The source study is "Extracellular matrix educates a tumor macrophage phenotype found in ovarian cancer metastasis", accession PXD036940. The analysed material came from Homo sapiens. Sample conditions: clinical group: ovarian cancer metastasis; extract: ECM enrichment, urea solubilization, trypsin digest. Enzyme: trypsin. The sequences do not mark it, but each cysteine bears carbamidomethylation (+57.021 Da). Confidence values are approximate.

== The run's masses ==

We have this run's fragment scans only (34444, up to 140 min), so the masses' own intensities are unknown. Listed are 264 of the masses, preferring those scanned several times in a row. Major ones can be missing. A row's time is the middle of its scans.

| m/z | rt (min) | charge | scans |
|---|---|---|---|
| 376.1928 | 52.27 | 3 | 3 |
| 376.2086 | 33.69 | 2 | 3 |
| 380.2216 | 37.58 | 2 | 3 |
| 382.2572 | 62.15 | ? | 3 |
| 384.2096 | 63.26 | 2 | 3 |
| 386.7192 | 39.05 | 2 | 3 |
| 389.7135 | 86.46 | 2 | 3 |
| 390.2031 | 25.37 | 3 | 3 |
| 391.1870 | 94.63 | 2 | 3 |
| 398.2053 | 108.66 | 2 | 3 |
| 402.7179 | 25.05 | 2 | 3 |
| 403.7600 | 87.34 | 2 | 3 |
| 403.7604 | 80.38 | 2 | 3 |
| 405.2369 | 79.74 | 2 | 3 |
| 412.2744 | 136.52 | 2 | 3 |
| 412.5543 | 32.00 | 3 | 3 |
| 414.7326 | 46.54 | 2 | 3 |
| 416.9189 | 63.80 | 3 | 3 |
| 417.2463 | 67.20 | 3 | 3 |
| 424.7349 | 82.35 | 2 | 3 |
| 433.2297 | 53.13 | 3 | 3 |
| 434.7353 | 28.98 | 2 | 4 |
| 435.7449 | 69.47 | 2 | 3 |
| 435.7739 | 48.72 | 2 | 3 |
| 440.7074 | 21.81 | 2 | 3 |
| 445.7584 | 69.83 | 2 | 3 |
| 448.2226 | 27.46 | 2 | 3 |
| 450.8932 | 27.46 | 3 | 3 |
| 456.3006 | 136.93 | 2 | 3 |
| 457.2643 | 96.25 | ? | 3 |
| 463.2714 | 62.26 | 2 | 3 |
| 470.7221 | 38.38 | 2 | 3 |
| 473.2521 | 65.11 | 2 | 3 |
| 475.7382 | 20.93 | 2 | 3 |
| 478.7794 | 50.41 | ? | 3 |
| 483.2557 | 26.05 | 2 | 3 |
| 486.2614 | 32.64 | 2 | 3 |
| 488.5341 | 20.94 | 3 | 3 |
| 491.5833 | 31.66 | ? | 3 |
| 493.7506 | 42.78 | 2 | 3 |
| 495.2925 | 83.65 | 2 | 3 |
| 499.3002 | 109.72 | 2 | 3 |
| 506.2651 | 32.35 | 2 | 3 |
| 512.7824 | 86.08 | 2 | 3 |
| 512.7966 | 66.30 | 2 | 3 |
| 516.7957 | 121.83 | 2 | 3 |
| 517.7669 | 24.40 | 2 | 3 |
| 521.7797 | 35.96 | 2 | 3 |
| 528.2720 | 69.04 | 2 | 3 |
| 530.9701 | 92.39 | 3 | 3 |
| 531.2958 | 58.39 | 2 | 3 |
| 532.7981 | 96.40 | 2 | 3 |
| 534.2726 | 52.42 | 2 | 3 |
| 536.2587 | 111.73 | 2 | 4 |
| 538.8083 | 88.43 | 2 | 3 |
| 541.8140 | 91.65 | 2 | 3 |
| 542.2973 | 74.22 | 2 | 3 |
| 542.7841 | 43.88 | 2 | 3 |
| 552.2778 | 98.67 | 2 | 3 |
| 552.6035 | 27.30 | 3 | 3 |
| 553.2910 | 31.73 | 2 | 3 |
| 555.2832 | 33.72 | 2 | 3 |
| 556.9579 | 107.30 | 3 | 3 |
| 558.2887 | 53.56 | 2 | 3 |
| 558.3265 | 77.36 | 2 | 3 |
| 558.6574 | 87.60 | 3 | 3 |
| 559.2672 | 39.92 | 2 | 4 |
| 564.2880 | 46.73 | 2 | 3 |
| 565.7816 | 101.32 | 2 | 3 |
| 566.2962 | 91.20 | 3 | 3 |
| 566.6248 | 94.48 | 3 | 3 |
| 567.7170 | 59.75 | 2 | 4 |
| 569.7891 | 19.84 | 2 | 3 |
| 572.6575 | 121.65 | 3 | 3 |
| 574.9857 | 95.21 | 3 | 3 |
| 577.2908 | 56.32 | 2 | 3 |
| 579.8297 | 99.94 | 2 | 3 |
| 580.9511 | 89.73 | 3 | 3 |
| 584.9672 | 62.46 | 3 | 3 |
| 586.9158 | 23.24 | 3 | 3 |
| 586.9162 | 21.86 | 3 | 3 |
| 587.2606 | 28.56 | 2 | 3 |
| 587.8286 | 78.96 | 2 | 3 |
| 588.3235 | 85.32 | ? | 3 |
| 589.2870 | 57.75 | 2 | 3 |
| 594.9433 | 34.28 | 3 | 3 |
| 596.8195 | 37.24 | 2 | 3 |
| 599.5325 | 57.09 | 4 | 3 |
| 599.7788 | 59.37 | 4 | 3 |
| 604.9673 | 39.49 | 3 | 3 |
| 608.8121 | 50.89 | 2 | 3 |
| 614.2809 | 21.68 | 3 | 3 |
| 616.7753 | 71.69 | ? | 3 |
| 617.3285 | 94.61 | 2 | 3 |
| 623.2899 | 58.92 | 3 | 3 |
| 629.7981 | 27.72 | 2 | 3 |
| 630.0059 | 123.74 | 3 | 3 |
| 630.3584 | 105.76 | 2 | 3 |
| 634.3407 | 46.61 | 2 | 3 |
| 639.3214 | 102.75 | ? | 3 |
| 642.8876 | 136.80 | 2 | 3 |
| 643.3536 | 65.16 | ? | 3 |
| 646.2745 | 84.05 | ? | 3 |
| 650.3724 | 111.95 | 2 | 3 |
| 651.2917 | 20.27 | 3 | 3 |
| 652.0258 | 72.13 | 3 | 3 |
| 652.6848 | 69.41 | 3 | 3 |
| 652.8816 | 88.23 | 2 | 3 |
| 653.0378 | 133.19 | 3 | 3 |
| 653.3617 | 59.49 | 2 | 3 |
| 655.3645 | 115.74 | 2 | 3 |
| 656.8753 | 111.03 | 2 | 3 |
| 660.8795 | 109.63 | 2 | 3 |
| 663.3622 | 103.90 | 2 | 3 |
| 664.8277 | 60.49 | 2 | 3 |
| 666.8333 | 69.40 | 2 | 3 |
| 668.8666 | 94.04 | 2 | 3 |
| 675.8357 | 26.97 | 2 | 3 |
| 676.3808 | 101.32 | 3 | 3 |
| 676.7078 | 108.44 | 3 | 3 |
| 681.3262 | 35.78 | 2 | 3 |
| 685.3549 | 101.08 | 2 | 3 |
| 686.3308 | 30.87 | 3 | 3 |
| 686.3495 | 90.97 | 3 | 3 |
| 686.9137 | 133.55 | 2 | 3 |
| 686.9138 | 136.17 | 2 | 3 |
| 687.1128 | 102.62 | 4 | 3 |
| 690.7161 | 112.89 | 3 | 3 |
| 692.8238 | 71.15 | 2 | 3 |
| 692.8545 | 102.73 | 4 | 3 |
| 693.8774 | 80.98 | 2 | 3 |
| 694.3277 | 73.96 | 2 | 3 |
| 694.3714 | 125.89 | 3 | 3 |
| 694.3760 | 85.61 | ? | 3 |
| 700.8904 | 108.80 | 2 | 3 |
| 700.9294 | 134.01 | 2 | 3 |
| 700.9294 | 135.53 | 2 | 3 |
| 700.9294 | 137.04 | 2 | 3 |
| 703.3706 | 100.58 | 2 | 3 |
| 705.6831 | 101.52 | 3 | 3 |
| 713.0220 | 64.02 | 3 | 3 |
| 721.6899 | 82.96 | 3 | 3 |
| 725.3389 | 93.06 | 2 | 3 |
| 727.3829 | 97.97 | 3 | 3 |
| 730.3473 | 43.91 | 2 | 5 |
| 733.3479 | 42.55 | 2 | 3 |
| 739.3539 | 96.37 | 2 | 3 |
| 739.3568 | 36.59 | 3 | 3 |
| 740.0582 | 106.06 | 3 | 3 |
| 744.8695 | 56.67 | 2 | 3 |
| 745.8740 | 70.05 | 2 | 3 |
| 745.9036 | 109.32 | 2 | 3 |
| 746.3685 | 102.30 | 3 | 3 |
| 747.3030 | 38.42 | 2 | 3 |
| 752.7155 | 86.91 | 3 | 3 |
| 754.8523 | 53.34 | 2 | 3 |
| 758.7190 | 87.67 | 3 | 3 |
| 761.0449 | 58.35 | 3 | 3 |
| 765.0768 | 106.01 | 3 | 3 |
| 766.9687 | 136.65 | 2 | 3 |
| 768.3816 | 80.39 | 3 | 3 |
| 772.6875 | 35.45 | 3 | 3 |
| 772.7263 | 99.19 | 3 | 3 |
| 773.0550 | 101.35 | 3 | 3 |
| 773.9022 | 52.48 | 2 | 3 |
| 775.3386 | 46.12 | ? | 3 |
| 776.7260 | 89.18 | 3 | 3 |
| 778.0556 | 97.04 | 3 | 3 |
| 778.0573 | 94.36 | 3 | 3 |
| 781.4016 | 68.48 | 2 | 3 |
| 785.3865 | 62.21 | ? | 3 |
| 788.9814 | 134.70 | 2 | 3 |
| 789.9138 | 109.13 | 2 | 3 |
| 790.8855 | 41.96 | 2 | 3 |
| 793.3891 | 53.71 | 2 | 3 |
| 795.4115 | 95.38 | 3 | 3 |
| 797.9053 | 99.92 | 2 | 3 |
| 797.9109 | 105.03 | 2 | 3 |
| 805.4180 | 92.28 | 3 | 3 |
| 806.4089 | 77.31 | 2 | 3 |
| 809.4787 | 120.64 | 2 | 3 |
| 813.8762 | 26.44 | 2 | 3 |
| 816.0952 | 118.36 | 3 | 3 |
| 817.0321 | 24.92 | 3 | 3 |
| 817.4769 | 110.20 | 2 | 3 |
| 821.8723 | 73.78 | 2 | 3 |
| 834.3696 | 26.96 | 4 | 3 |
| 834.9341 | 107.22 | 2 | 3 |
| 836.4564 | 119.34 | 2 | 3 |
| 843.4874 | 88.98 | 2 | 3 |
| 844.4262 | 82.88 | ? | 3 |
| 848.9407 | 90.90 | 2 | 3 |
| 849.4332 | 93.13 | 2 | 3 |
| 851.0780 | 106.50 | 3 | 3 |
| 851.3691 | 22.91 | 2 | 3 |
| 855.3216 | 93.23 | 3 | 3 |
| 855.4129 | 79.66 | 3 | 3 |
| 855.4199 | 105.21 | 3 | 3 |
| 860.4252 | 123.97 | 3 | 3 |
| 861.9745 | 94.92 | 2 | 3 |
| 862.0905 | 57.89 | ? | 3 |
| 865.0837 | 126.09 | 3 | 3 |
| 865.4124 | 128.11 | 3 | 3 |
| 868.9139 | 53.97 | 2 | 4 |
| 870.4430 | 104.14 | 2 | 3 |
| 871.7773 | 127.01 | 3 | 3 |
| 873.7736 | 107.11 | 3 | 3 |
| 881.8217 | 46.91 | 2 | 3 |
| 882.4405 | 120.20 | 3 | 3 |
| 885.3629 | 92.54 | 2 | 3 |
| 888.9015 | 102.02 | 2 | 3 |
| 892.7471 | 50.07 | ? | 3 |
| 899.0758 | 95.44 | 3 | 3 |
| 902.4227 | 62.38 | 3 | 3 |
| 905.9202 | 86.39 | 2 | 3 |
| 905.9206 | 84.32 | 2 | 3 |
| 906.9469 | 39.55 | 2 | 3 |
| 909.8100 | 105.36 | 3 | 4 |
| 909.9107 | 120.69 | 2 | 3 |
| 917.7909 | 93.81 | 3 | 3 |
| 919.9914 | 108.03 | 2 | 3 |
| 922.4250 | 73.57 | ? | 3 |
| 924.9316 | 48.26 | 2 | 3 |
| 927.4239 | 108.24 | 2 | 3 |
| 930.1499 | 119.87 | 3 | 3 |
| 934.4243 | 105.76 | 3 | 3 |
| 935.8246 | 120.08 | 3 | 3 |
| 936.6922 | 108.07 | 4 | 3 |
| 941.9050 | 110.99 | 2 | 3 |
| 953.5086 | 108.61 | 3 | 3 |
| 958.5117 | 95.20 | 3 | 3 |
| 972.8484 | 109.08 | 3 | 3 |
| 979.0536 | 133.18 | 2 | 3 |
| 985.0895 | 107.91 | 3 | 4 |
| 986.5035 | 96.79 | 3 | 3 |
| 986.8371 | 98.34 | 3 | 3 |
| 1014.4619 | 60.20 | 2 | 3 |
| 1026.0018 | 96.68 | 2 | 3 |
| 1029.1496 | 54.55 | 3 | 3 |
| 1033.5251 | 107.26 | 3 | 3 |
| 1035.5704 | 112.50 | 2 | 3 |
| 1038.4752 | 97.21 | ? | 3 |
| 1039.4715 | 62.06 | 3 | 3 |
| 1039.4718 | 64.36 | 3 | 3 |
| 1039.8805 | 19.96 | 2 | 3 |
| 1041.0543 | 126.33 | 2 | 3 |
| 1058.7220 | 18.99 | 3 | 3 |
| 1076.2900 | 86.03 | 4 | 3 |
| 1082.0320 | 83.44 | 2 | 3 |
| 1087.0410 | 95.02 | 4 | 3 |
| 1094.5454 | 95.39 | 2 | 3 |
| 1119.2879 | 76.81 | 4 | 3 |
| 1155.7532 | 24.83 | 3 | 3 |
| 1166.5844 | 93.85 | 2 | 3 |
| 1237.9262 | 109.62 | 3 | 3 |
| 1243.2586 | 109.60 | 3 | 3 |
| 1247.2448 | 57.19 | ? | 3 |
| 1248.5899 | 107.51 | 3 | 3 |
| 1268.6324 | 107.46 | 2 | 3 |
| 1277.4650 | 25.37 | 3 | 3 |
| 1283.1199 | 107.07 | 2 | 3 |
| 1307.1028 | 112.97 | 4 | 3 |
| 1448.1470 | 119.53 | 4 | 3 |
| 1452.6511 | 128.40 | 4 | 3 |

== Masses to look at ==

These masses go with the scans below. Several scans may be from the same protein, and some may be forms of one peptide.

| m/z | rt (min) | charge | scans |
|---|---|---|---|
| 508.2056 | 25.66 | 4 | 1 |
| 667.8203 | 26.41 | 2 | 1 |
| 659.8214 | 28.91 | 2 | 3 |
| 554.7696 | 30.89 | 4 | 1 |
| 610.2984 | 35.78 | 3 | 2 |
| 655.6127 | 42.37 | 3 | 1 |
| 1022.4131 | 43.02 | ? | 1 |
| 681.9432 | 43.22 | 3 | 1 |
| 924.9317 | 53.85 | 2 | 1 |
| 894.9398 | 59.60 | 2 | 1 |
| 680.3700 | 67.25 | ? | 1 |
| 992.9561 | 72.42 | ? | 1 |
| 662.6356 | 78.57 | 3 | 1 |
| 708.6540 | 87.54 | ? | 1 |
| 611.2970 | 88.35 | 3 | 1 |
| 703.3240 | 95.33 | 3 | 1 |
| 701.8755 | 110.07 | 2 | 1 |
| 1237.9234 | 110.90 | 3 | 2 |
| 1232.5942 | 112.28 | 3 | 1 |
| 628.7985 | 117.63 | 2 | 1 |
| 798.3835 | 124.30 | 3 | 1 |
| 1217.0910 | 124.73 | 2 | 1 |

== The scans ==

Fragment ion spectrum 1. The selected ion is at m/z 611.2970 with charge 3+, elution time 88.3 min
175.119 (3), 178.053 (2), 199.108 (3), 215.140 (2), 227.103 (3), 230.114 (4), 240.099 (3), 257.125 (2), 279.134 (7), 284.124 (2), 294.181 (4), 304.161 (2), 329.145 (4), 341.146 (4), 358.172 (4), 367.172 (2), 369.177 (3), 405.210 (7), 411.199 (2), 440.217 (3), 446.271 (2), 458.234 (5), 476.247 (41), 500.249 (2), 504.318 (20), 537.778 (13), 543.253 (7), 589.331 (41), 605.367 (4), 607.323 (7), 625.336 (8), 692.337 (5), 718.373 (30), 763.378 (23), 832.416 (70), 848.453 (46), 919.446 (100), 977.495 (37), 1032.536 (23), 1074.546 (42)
Fragment ions: 919.446: y(8), 832.416: y(7), 589.331: y(5), 476.247: y(4), 718.373: y(6), 1032.536: y(9), 405.210: y(3), 543.253: b(5), 458.234: y(4)-H2O, 358.172: int TQQ, 230.114: y(4)-NH3^2, 329.145: int QAE, 175.119: y(1), 304.161: y(2), 257.125: int QQ
First choice: [+43.0058]-ATQQAEQLSNELATER
Est. probability: 35%

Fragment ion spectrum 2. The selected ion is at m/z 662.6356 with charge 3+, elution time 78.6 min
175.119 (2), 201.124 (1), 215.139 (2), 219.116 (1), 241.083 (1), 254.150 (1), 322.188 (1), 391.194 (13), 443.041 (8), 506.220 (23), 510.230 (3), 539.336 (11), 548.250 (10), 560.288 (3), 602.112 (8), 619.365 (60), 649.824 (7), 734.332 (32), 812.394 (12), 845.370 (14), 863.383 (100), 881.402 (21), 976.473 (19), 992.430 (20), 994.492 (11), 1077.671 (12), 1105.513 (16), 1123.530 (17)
Fragment ions: 863.383: y(7), 734.332: y(6), 506.220: y(4), 881.402: b(8), 992.430: y(8), 976.473: b(9)-H2O, 1123.530: b(10), 1105.513: y(9), 845.370: y(7)-H2O, 391.194: y(3), 994.492: b(9), 548.250: b(5)-H2O, 175.119: y(1), 215.139: a(2), 201.124: int IS
First choice: ELEGHISDLQ[+0.9840]EDLDSER
Est. probability: 90%

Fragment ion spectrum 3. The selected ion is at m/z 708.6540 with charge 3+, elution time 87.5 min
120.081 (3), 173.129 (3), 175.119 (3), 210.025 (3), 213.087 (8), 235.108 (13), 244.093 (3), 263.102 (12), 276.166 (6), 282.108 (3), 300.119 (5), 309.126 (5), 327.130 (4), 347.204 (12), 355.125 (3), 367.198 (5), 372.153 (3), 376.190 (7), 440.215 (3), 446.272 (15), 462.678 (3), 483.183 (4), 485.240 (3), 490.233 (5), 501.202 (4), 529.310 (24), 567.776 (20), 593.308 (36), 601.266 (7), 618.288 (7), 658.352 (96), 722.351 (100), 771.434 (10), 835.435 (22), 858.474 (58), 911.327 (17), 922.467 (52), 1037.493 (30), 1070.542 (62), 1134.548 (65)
Fragment ions: 722.351: y(6), 658.352: y(6)-CH4SO, 1134.548: y(10), 1070.542: y(10)-CH4SO, 858.474: y(8)-CH4SO, 922.467: y(8), 593.308: y(5), 1037.493: y(9), 529.310: y(5)-CH4SO, 835.435: y(7), 567.776: y(10)^2, 446.272: y(4), 235.108: a(2), 347.204: y(3), 263.102: b(2), 771.434: y(7)-CH4SO, 213.087: int DP, 376.190: b(3), 618.288: b(5), 601.266: b(5)-NH3, 276.166: y(2), 300.119: int PDS, 490.233: b(4), 372.153: int NQE, 282.108: int PDS-H2O, 175.119: y(1), 244.093: int GAD, 120.081: Imm-F
First choice: DFLNQEGADPDSIEM[+15.9949]VATR
Est. probability: 99%

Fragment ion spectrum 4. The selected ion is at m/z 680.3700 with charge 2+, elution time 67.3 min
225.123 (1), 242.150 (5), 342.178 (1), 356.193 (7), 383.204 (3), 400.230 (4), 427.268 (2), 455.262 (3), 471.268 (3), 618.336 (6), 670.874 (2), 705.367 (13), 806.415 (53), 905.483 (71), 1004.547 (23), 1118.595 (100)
Fragment ions: 1118.595: y(10), 905.483: y(8), 806.415: y(7), 1004.547: y(9), 705.367: y(6), 356.193: b(3), 618.336: y(5), 242.150: b(2), 400.230: y(3), 471.268: y(4), 383.204: y(3)-NH3, 455.262: b(4), 427.268: a(4), 225.123: b(2)-NH3, 342.178: int QNV
First choice: IQNVVTSFAPQR
Est. probability: 99%

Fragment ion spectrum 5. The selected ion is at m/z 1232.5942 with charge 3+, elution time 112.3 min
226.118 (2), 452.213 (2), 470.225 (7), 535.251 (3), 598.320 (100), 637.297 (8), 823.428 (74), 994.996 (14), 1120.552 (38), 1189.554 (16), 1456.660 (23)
Fragment ions: 598.320: y(5), 823.428: y(7), 1120.552: y(21)^2, 1456.660: b(17), 1189.554: b(14), 994.996: y(18)^2, 637.297: b(8)-H2O, 535.251: int P[+15.9949]P[+15.9949]GPPG, 452.213: int PPQE, 226.118: int PQ
First choice: TGDAGPVGP[+15.9949]P[+15.9949]GPPGP[+15.9949]PGPPGPPSAGFDFSFLPQPPQEK
Est. probability: 15%
Also possible: TGDAGPVGP[+15.9949]PGPP[+15.9949]GP[+15.9949]PGPPGPPSAGFDFSFLPQPPQEK (15%)
The peaks do not settle the modification site.

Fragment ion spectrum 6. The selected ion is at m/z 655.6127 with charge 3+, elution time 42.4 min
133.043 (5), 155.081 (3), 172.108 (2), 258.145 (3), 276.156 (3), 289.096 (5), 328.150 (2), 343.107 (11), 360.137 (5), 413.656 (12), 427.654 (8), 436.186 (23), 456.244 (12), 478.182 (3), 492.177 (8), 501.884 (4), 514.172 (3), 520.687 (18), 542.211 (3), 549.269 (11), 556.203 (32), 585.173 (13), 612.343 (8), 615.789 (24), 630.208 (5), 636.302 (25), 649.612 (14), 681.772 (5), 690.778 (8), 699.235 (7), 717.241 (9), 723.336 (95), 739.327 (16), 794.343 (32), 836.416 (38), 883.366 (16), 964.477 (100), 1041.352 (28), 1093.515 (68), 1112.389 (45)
Fragment ions: 964.477: y(9), 723.336: y(6), 1093.515: y(10), 1112.389: b(10)-NH3, 836.416: y(7), 794.343: y(14)-H2O^2, 556.203: b(10)-H2O^2, 1041.352: b(9)-NH3, 636.302: y(5), 615.789: y(11)^2, 436.186: y(3), 520.687: b(9)-H2O^2, 883.366: y(15)^2, 739.327: y(13)^2, 649.612: precursor-H2O^3, 549.269: y(4), 343.107: b(3)-NH3, 717.241: b(6)-H2O, 427.654: b(7)-H2O^2, 492.177: b(8)-H2O^2, 289.096: int CQ, 630.208: b(5)-H2O, 360.137: b(3), 133.043: Imm-C(cam), 258.145: y(2)-H2O, 276.156: y(2), 514.172: int CSHE, 172.108: a(2)
First choice: QACQCSHEGALSSLCEK
Est. probability: 99%

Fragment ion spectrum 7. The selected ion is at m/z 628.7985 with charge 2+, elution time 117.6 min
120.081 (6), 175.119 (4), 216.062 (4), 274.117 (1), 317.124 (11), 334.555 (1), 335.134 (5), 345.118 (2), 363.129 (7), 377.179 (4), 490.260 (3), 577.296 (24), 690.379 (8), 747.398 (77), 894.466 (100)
Fragment ions: 894.466: y(8), 747.398: y(7), 577.296: y(5), 690.379: y(6), 363.129: b(3), 120.081: Imm-F, 335.134: a(3), 377.179: y(3), 175.119: y(1), 216.062: b(2), 490.260: y(4), 345.118: b(3)-H2O
First choice: [+43.0058]-DGFFGLSISDR
Est. probability: 85%

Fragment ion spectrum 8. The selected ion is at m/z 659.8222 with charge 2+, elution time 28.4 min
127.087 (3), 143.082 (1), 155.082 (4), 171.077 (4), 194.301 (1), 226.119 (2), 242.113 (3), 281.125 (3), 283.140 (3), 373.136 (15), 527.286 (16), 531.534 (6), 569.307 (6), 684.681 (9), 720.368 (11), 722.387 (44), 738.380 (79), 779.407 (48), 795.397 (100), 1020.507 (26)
Fragment ions: 795.397: y(9), 738.380: y(8), 1020.507: y(11), 527.286: y(5), 171.077: int P[+15.9949]G, 155.082: b(2), 242.113: b(3), 281.125: b(4)-H2O, 127.087: a(2), 283.140: int GPQ, 226.119: int PQ, 143.082: int P[+15.9949]G-CO
First choice: GPSGPQGPGGPP[+15.9949]GP[+15.9949]K
Est. probability: 15%
Also possible: GPSGPQGPGGP[+15.9949]P[+15.9949]GPK (15%)
The peaks do not settle the modification site.

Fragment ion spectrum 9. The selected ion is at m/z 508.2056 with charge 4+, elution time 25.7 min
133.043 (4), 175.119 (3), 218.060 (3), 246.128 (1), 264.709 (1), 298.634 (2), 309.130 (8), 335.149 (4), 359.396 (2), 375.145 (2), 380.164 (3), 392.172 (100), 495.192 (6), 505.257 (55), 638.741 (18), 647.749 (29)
Fragment ions: 392.172: y(3), 505.257: y(4), 647.749: b(12)^2, 638.741: b(12)-H2O^2, 309.130: b(3), 495.192: b(5), 133.043: Imm-C(cam), 335.149: y(2), 175.119: y(1), 380.164: b(4), 218.060: int GC, 375.145: y(3)-NH3
First choice: NGHADECNTHTGACLGCR
Est. probability: 90%

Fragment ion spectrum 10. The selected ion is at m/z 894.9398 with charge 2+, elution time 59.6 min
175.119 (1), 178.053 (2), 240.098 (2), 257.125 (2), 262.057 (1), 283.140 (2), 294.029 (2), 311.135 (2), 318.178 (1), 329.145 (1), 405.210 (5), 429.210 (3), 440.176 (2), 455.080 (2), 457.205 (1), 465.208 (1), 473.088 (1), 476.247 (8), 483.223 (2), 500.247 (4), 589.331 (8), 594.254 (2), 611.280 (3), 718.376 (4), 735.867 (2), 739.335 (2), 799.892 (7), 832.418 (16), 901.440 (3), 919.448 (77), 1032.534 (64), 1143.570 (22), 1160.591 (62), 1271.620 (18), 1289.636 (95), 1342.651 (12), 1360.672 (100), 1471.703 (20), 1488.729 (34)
Fragment ions: 1360.672: y(12), 1289.636: y(11), 919.448: y(8), 1032.534: y(9), 1160.591: y(10), 1488.729: y(13), 1143.570: y(10)-NH3, 1471.703: y(13)-NH3, 1271.620: y(11)-H2O, 832.418: y(7), 1342.651: y(12)-H2O, 589.331: y(5), 476.247: y(4), 799.892: y(14)-H2O^2, 405.210: y(3), 718.376: y(6), 500.247: b(5), 901.440: y(8)-H2O, 429.210: b(4), 611.280: b(6)-H2O, 257.125: int QQ, 735.867: y(13)-H2O^2, 483.223: b(5)-NH3, 311.135: int QAE-H2O, 283.140: b(3)-H2O, 739.335: b(7)-H2O, 175.119: y(1), 457.205: int QQAE, 329.145: int QAE
First choice: ATQQAEQLSNELATER
Est. probability: 99%

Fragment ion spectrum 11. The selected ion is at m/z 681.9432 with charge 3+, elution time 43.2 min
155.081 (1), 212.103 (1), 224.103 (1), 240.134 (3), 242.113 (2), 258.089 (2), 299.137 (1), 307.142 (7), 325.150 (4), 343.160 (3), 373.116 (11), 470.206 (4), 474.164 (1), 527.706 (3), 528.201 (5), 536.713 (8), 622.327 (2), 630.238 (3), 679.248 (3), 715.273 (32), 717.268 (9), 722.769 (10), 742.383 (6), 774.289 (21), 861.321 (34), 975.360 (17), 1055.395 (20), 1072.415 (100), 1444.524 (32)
Fragment ions: 1072.415: y(9), 861.321: y(7), 1444.524: y(12), 774.289: y(6), 1055.395: y(9)-NH3, 975.360: y(8), 373.116: int PCD, 722.769: y(12)^2, 717.268: y(5), 536.713: y(9)^2, 307.142: y(2), 528.201: y(9)-NH3^2, 470.206: y(3), 630.238: y(4), 343.160: int PGST, 240.134: b(3)-H2O, 527.706: y(9)-H2O^2, 258.089: int PC, 242.113: int PGS, 474.164: int TPCD, 212.103: int PN, 155.081: int PG, 224.103: int PGS-H2O, 299.137: int PNS
First choice: GTVPGSTPCDPNSGSCYCK
Est. probability: 99%

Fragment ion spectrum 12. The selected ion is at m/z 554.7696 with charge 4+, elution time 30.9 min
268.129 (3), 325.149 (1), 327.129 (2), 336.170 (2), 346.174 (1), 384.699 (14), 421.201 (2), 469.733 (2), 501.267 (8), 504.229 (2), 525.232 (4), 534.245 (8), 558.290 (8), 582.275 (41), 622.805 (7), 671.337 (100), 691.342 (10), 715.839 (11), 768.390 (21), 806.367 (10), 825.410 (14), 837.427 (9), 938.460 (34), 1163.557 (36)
Fragment ions: 671.337: y(7), 582.275: b(13)-H2O^2, 938.460: y(10), 768.390: y(8), 825.410: y(9), 384.699: y(8)^2, 715.839: b(16)-H2O^2, 501.267: y(5), 558.290: y(6), 525.232: int P[+15.9949]GPAGE, 268.129: int GPP[+15.9949], 504.229: b(11)-H2O^2, 469.733: y(10)^2, 336.170: y(7)^2, 327.129: b(4)-H2O, 325.149: int GPP[+15.9949]G
First choice: GETGPAGRP[+15.9949]GEVGPP[+15.9949]GPP[+15.9949]GPAGEK
Est. probability: 35%

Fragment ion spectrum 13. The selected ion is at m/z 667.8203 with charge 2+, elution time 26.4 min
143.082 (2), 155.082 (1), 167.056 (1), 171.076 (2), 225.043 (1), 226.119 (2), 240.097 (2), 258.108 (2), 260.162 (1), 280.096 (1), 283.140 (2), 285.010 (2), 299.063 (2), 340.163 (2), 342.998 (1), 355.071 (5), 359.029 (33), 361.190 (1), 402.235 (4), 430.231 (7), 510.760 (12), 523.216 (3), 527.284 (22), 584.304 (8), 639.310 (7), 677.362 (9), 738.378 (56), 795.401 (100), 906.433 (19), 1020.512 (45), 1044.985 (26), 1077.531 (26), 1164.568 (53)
Fragment ions: 795.401: y(9), 738.378: y(8), 1164.568: y(13), 1020.512: y(11), 1077.531: y(12), 527.284: y(5), 906.433: y(10)-NH3, 510.760: y(11)^2, 584.304: y(6), 639.310: y(14)^2, 430.231: y(4), 523.216: b(6)-NH3, 171.076: b(2), 258.108: b(3), 143.082: a(2), 283.140: int GPQ, 240.097: b(3)-H2O, 226.119: int PQ, 340.163: int GPQG, 260.162: y(2), 155.082: int GP
First choice: GP[+15.9949]SGPQGPGGPP[+15.9949]GP[+15.9949]K
Est. probability: 75%

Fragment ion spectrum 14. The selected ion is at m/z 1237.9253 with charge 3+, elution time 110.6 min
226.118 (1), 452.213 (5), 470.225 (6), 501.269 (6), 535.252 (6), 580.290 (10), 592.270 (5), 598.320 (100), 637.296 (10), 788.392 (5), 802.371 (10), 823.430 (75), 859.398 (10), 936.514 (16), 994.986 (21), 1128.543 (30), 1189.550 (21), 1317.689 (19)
Fragment ions: 598.320: y(5), 823.430: y(7), 1128.543: y(21)^2, 994.986: y(18)^2, 1189.550: b(14), 1317.689: y(11), 936.514: y(8), 637.296: b(8)-H2O, 535.252: int P[+15.9949]P[+15.9949]GPPG, 501.269: y(4), 452.213: int PPQE, 226.118: int PQ
First choice: TGDAGPVGP[+15.9949]P[+15.9949]GPPGP[+15.9949]PGP[+15.9949]PGPPSAGFDFSFLPQPPQEK
Est. probability: 10%
Also possible: TGDAGPVGP[+15.9949]PGPP[+15.9949]GP[+15.9949]PGP[+15.9949]PGPPSAGFDFSFLPQPPQEK (10%)
The peaks do not settle the modification site.

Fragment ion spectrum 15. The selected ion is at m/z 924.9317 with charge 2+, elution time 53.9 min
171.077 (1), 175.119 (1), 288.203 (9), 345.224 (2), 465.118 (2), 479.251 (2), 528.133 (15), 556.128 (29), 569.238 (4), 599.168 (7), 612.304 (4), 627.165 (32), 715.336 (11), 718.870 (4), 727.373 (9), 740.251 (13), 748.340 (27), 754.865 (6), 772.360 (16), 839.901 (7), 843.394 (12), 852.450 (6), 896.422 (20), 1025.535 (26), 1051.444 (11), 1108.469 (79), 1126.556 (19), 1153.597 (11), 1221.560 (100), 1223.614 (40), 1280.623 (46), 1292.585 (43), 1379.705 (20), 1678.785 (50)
Fragment ions: 1678.785: y(18), 1280.623: y(14), 1223.614: y(13), 896.422: y(19)^2, 1126.556: y(12), 772.360: y(8), 843.394: y(9), 715.336: y(7), 839.901: y(18)^2, 754.865: y(16)^2, 612.304: y(13)^2, 569.238: b(6), 171.077: b(2), 175.119: y(1)
First choice: GP[+15.9949]P[+15.9949]GPMGPP[+15.9949]GLAGPP[+15.9949]GESGR
Est. probability: 70%

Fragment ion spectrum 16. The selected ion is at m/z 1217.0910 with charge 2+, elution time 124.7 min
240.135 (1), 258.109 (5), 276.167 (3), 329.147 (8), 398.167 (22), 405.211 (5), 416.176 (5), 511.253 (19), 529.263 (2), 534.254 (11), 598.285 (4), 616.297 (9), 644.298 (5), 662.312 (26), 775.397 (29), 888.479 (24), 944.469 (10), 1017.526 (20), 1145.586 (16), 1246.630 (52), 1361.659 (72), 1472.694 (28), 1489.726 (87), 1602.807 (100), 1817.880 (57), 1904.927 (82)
Fragment ions: 1602.807: y(13), 1489.726: y(12), 1904.927: y(16), 1361.659: y(11), 1817.880: y(15), 1246.630: y(10), 775.397: y(6), 1472.694: y(12)-NH3, 662.312: y(5), 888.479: y(7), 398.167: b(4)-H2O, 1017.526: y(8), 511.253: b(5)-H2O, 1145.586: y(9), 534.254: y(4), 944.469: b(9), 616.297: b(6), 329.147: b(3), 258.109: b(2), 405.211: y(3), 416.176: b(4), 644.298: y(5)-H2O, 598.285: b(6)-H2O, 276.167: y(2), 529.263: b(5)
First choice: [+43.0058]-DVASLSSQLQDTQELLQEETR
Est. probability: 70%

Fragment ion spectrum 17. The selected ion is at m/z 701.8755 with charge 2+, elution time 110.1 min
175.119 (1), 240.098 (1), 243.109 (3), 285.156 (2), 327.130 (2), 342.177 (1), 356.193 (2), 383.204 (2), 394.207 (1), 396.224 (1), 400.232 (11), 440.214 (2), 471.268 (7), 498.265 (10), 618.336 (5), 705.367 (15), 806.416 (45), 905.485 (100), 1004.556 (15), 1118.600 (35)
Against scan 4, the neutral mass is about 43.01 Da heavier. Recurring here: that scan's y(3), y(4), y(5), y(6), y(7), y(8), y(9) and y(10). Moved by the same mass: scan 4's b(2) to 285.156, b(4) to 498.265.
Fragment ions: 905.485: y(8), 806.416: y(7), 1118.600: y(10), 1004.556: y(9), 705.367: y(6), 400.232: y(3), 498.265: b(4), 471.268: y(4), 618.336: y(5), 243.109: int QN, 285.156: b(2), 383.204: y(3)-NH3, 175.119: y(1), 342.177: int QNV
First choice: [+43.0058]-IQNVVTSFAPQR
Est. probability: 85%

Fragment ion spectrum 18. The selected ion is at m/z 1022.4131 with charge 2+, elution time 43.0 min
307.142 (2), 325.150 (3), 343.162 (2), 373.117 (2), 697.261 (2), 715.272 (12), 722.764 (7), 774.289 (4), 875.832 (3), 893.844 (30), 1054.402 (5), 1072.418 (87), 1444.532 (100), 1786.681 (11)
Same neutral mass as scan 11, at another charge and at about the same time. The peaks in common include scan 11's y(2), y(6), y(9), y(12) and y(12)^2.
Fragment ions: 1444.532: y(12), 1072.418: y(9), 893.844: y(16)^2, 1786.681: y(16), 722.764: y(12)^2, 1054.402: y(9)-H2O, 774.289: y(6), 373.117: int PCD, 343.162: int PGST, 307.142: y(2)
First choice: GTVPGSTPCDPNSGSCYCK
Est. probability: 90%

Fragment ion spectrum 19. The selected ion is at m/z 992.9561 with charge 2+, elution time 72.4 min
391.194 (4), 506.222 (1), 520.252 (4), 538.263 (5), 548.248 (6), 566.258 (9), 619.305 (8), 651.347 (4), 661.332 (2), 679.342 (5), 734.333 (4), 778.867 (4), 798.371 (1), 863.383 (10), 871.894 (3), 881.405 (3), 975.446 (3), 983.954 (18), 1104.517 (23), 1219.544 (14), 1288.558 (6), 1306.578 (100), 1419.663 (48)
Relative to scan 2, the neutral mass is about 0.99 Da lighter. The peaks in common include that scan's b(8), y(3), y(4), y(6) and y(7). Shifted by that mass: scan 2's y(9) to 1104.517.
Fragment ions: 1306.578: y(11), 1419.663: y(12), 1104.517: y(9), 983.954: precursor-H2O^2, 1219.544: y(10), 863.383: y(7), 566.258: b(5), 619.305: y(5), 1288.558: y(11)-H2O, 548.248: b(5)-H2O, 679.342: b(6), 538.263: a(5), 391.194: y(3), 734.333: y(6), 778.867: y(13)^2, 651.347: a(6), 881.405: b(8), 871.894: y(15)^2, 661.332: b(6)-H2O, 798.371: y(14)-H2O^2, 506.222: y(4)
First choice: ELEGHISDLQEDLDSER
Est. probability: 99%

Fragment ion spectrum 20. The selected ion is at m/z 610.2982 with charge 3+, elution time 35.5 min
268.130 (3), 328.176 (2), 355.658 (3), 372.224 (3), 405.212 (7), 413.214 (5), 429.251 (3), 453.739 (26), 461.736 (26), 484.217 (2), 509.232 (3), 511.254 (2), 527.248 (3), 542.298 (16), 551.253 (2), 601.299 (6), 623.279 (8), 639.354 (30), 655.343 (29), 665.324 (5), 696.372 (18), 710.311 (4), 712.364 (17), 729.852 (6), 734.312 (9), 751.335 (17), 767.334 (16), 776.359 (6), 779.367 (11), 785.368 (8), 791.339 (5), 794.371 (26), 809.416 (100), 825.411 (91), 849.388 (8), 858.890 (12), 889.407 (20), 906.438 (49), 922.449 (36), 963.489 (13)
Fragment ions: 825.411: y(9), 922.449: y(10), 655.343: y(7), 461.736: y(10)^2, 889.407: b(11)-H2O, 712.364: y(8), 542.298: y(6), 779.367: b(9), 413.214: y(9)^2, 665.324: b(8), 372.224: y(4), 429.251: y(5), 268.130: int GPP[+15.9949], 328.176: y(7)^2, 484.217: int PSGNAG
First choice: VGPP[+15.9949]GPSGNAGPP[+15.9949]GP[+15.9949]P[+15.9949]GPAGK
Est. probability: 25%
Also possible: VGPP[+15.9949]GPSGNAGP[+15.9949]PGP[+15.9949]P[+15.9949]GPAGK (5%)
The peaks do not settle the modification site.

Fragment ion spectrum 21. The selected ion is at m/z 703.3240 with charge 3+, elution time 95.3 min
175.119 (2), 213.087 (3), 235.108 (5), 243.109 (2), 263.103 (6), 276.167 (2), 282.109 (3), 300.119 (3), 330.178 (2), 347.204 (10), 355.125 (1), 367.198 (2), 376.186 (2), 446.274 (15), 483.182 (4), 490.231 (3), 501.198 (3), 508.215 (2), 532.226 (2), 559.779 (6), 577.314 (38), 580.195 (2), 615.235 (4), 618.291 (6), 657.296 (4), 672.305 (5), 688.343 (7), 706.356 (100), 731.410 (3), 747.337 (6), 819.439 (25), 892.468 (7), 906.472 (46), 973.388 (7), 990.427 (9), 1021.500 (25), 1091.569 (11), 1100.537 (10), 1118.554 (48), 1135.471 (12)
Compared with scan 3, this peptide measures about 15.99 Da lighter. Recurring here: that scan's b(2), b(3), b(4), b(5), y(1), y(2), y(3) and y(4). Moved by the same mass: scan 3's y(5) to 577.314, y(6) to 706.356, y(7) to 819.439, y(8) to 906.472, y(9) to 1021.500.
Fragment ions: 706.356: y(6), 1118.554: y(10), 906.472: y(8), 577.314: y(5), 1021.500: y(9), 819.439: y(7), 446.274: y(4), 1100.537: y(10)-H2O, 347.204: y(3), 990.427: b(9), 688.343: y(6)-H2O, 973.388: b(9)-NH3, 559.779: y(10)^2, 747.337: b(6), 263.103: b(2), 618.291: b(5), 235.108: a(2), 213.087: int DP, 282.109: int PDS-H2O, 300.119: int PDS, 490.231: b(4), 376.186: b(3), 175.119: y(1), 276.167: y(2), 330.178: y(3)-NH3, 243.109: int NQ
First choice: DFLNQEGADPDSIEMVATR
Est. probability: 99%

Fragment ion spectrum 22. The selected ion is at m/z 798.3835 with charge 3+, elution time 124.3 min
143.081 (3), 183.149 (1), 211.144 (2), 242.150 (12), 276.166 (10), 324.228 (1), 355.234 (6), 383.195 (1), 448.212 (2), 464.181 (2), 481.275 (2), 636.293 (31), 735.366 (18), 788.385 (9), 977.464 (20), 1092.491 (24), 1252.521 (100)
Fragment ions: 1252.521: y(11), 636.293: y(6), 1092.491: y(10), 977.464: y(9), 735.366: y(7), 242.150: b(2), 276.166: y(2), 355.234: b(3), 143.081: b(1), 481.275: b(5)-H2O, 448.212: y(4), 211.144: int PL, 324.228: int PLI, 183.149: int PL-CO, 383.195: int GDPL
First choice: [+43.0058]-VVISGFGDPLICDNQVSTGDTR
Est. probability: 85%

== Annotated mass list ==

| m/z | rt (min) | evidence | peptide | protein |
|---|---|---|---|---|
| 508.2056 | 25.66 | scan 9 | NGHADECNTHTGACLGCR | LAMB2 |
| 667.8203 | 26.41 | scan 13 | GP[+15.9949]SGPQGPGGPP[+15.9949]GP[+15.9949]K (uncertain) | COL1A1, if the peptide is right |
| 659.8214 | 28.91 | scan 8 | GPSGPQGPGGPP[+15.9949]GP[+15.9949]K (only a guess) | COL1A1, if the peptide is right |
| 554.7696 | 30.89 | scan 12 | GETGPAGRP[+15.9949]GEVGPP[+15.9949]GPP[+15.9949]GPAGEK (only a guess) | COL1A1, if the peptide is right |
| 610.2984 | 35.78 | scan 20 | VGPP[+15.9949]GPSGNAGPP[+15.9949]GP[+15.9949]P[+15.9949]GPAGK (only a guess) | COL1A1, if the peptide is right |
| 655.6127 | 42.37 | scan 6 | QACQCSHEGALSSLCEK | LAMB2 |
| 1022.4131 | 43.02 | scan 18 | GTVPGSTPCDPNSGSCYCK | LAMB2 |
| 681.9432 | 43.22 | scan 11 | GTVPGSTPCDPNSGSCYCK | LAMB2 |
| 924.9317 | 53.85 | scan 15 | GP[+15.9949]P[+15.9949]GPMGPP[+15.9949]GLAGPP[+15.9949]GESGR (uncertain) | COL1A1, if the peptide is right |
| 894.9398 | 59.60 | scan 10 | ATQQAEQLSNELATER | MYH11 |
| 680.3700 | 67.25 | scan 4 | IQNVVTSFAPQR | LAMB2 |
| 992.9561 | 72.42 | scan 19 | ELEGHISDLQEDLDSER | MYH11 |
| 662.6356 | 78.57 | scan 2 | ELEGHISDLQ[+0.9840]EDLDSER | MYH11 |
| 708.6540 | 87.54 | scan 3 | DFLNQEGADPDSIEM[+15.9949]VATR | LAMB2 |
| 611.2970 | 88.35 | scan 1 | [+43.0058]-ATQQAEQLSNELATER (only a guess) | MYH11, if the peptide is right |
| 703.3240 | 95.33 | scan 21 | DFLNQEGADPDSIEMVATR | LAMB2 |
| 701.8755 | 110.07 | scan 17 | [+43.0058]-IQNVVTSFAPQR | LAMB2 |
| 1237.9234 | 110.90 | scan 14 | TGDAGPVGP[+15.9949]P[+15.9949]GPPGP[+15.9949]PGP[+15.9949]PGPPSAGFDFSFLPQPPQEK (only a guess) | COL1A1, if the peptide is right |
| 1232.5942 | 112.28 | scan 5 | TGDAGPVGP[+15.9949]P[+15.9949]GPPGP[+15.9949]PGPPGPPSAGFDFSFLPQPPQEK (only a guess) | COL1A1, if the peptide is right |
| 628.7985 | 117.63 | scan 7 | [+43.0058]-DGFFGLSISDR | LAMB2 |
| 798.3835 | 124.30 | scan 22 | [+43.0058]-VVISGFGDPLICDNQVSTGDTR | AGRN |
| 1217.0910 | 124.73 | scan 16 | [+43.0058]-DVASLSSQLQDTQELLQEETR (uncertain) | MYH11, if the peptide is right |

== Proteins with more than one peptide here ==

- Scans 2, 10 and 19: 2 peptides of Myosin-11 (MYH11, P35749). These scans cover residues 1115-1131 and 1762-1777 of its 1972 residues. Scans 1 and 16 may belong here too.
- Scans 3, 4, 6, 7, 9, 11, 17, 18 and 21: 6 peptides of Laminin subunit beta-2 (LAMB2, P55268). These scans cover residues 108-119, 454-464, 476-494, 829-845, 880-897 and 1521-1539 of its 1798 residues.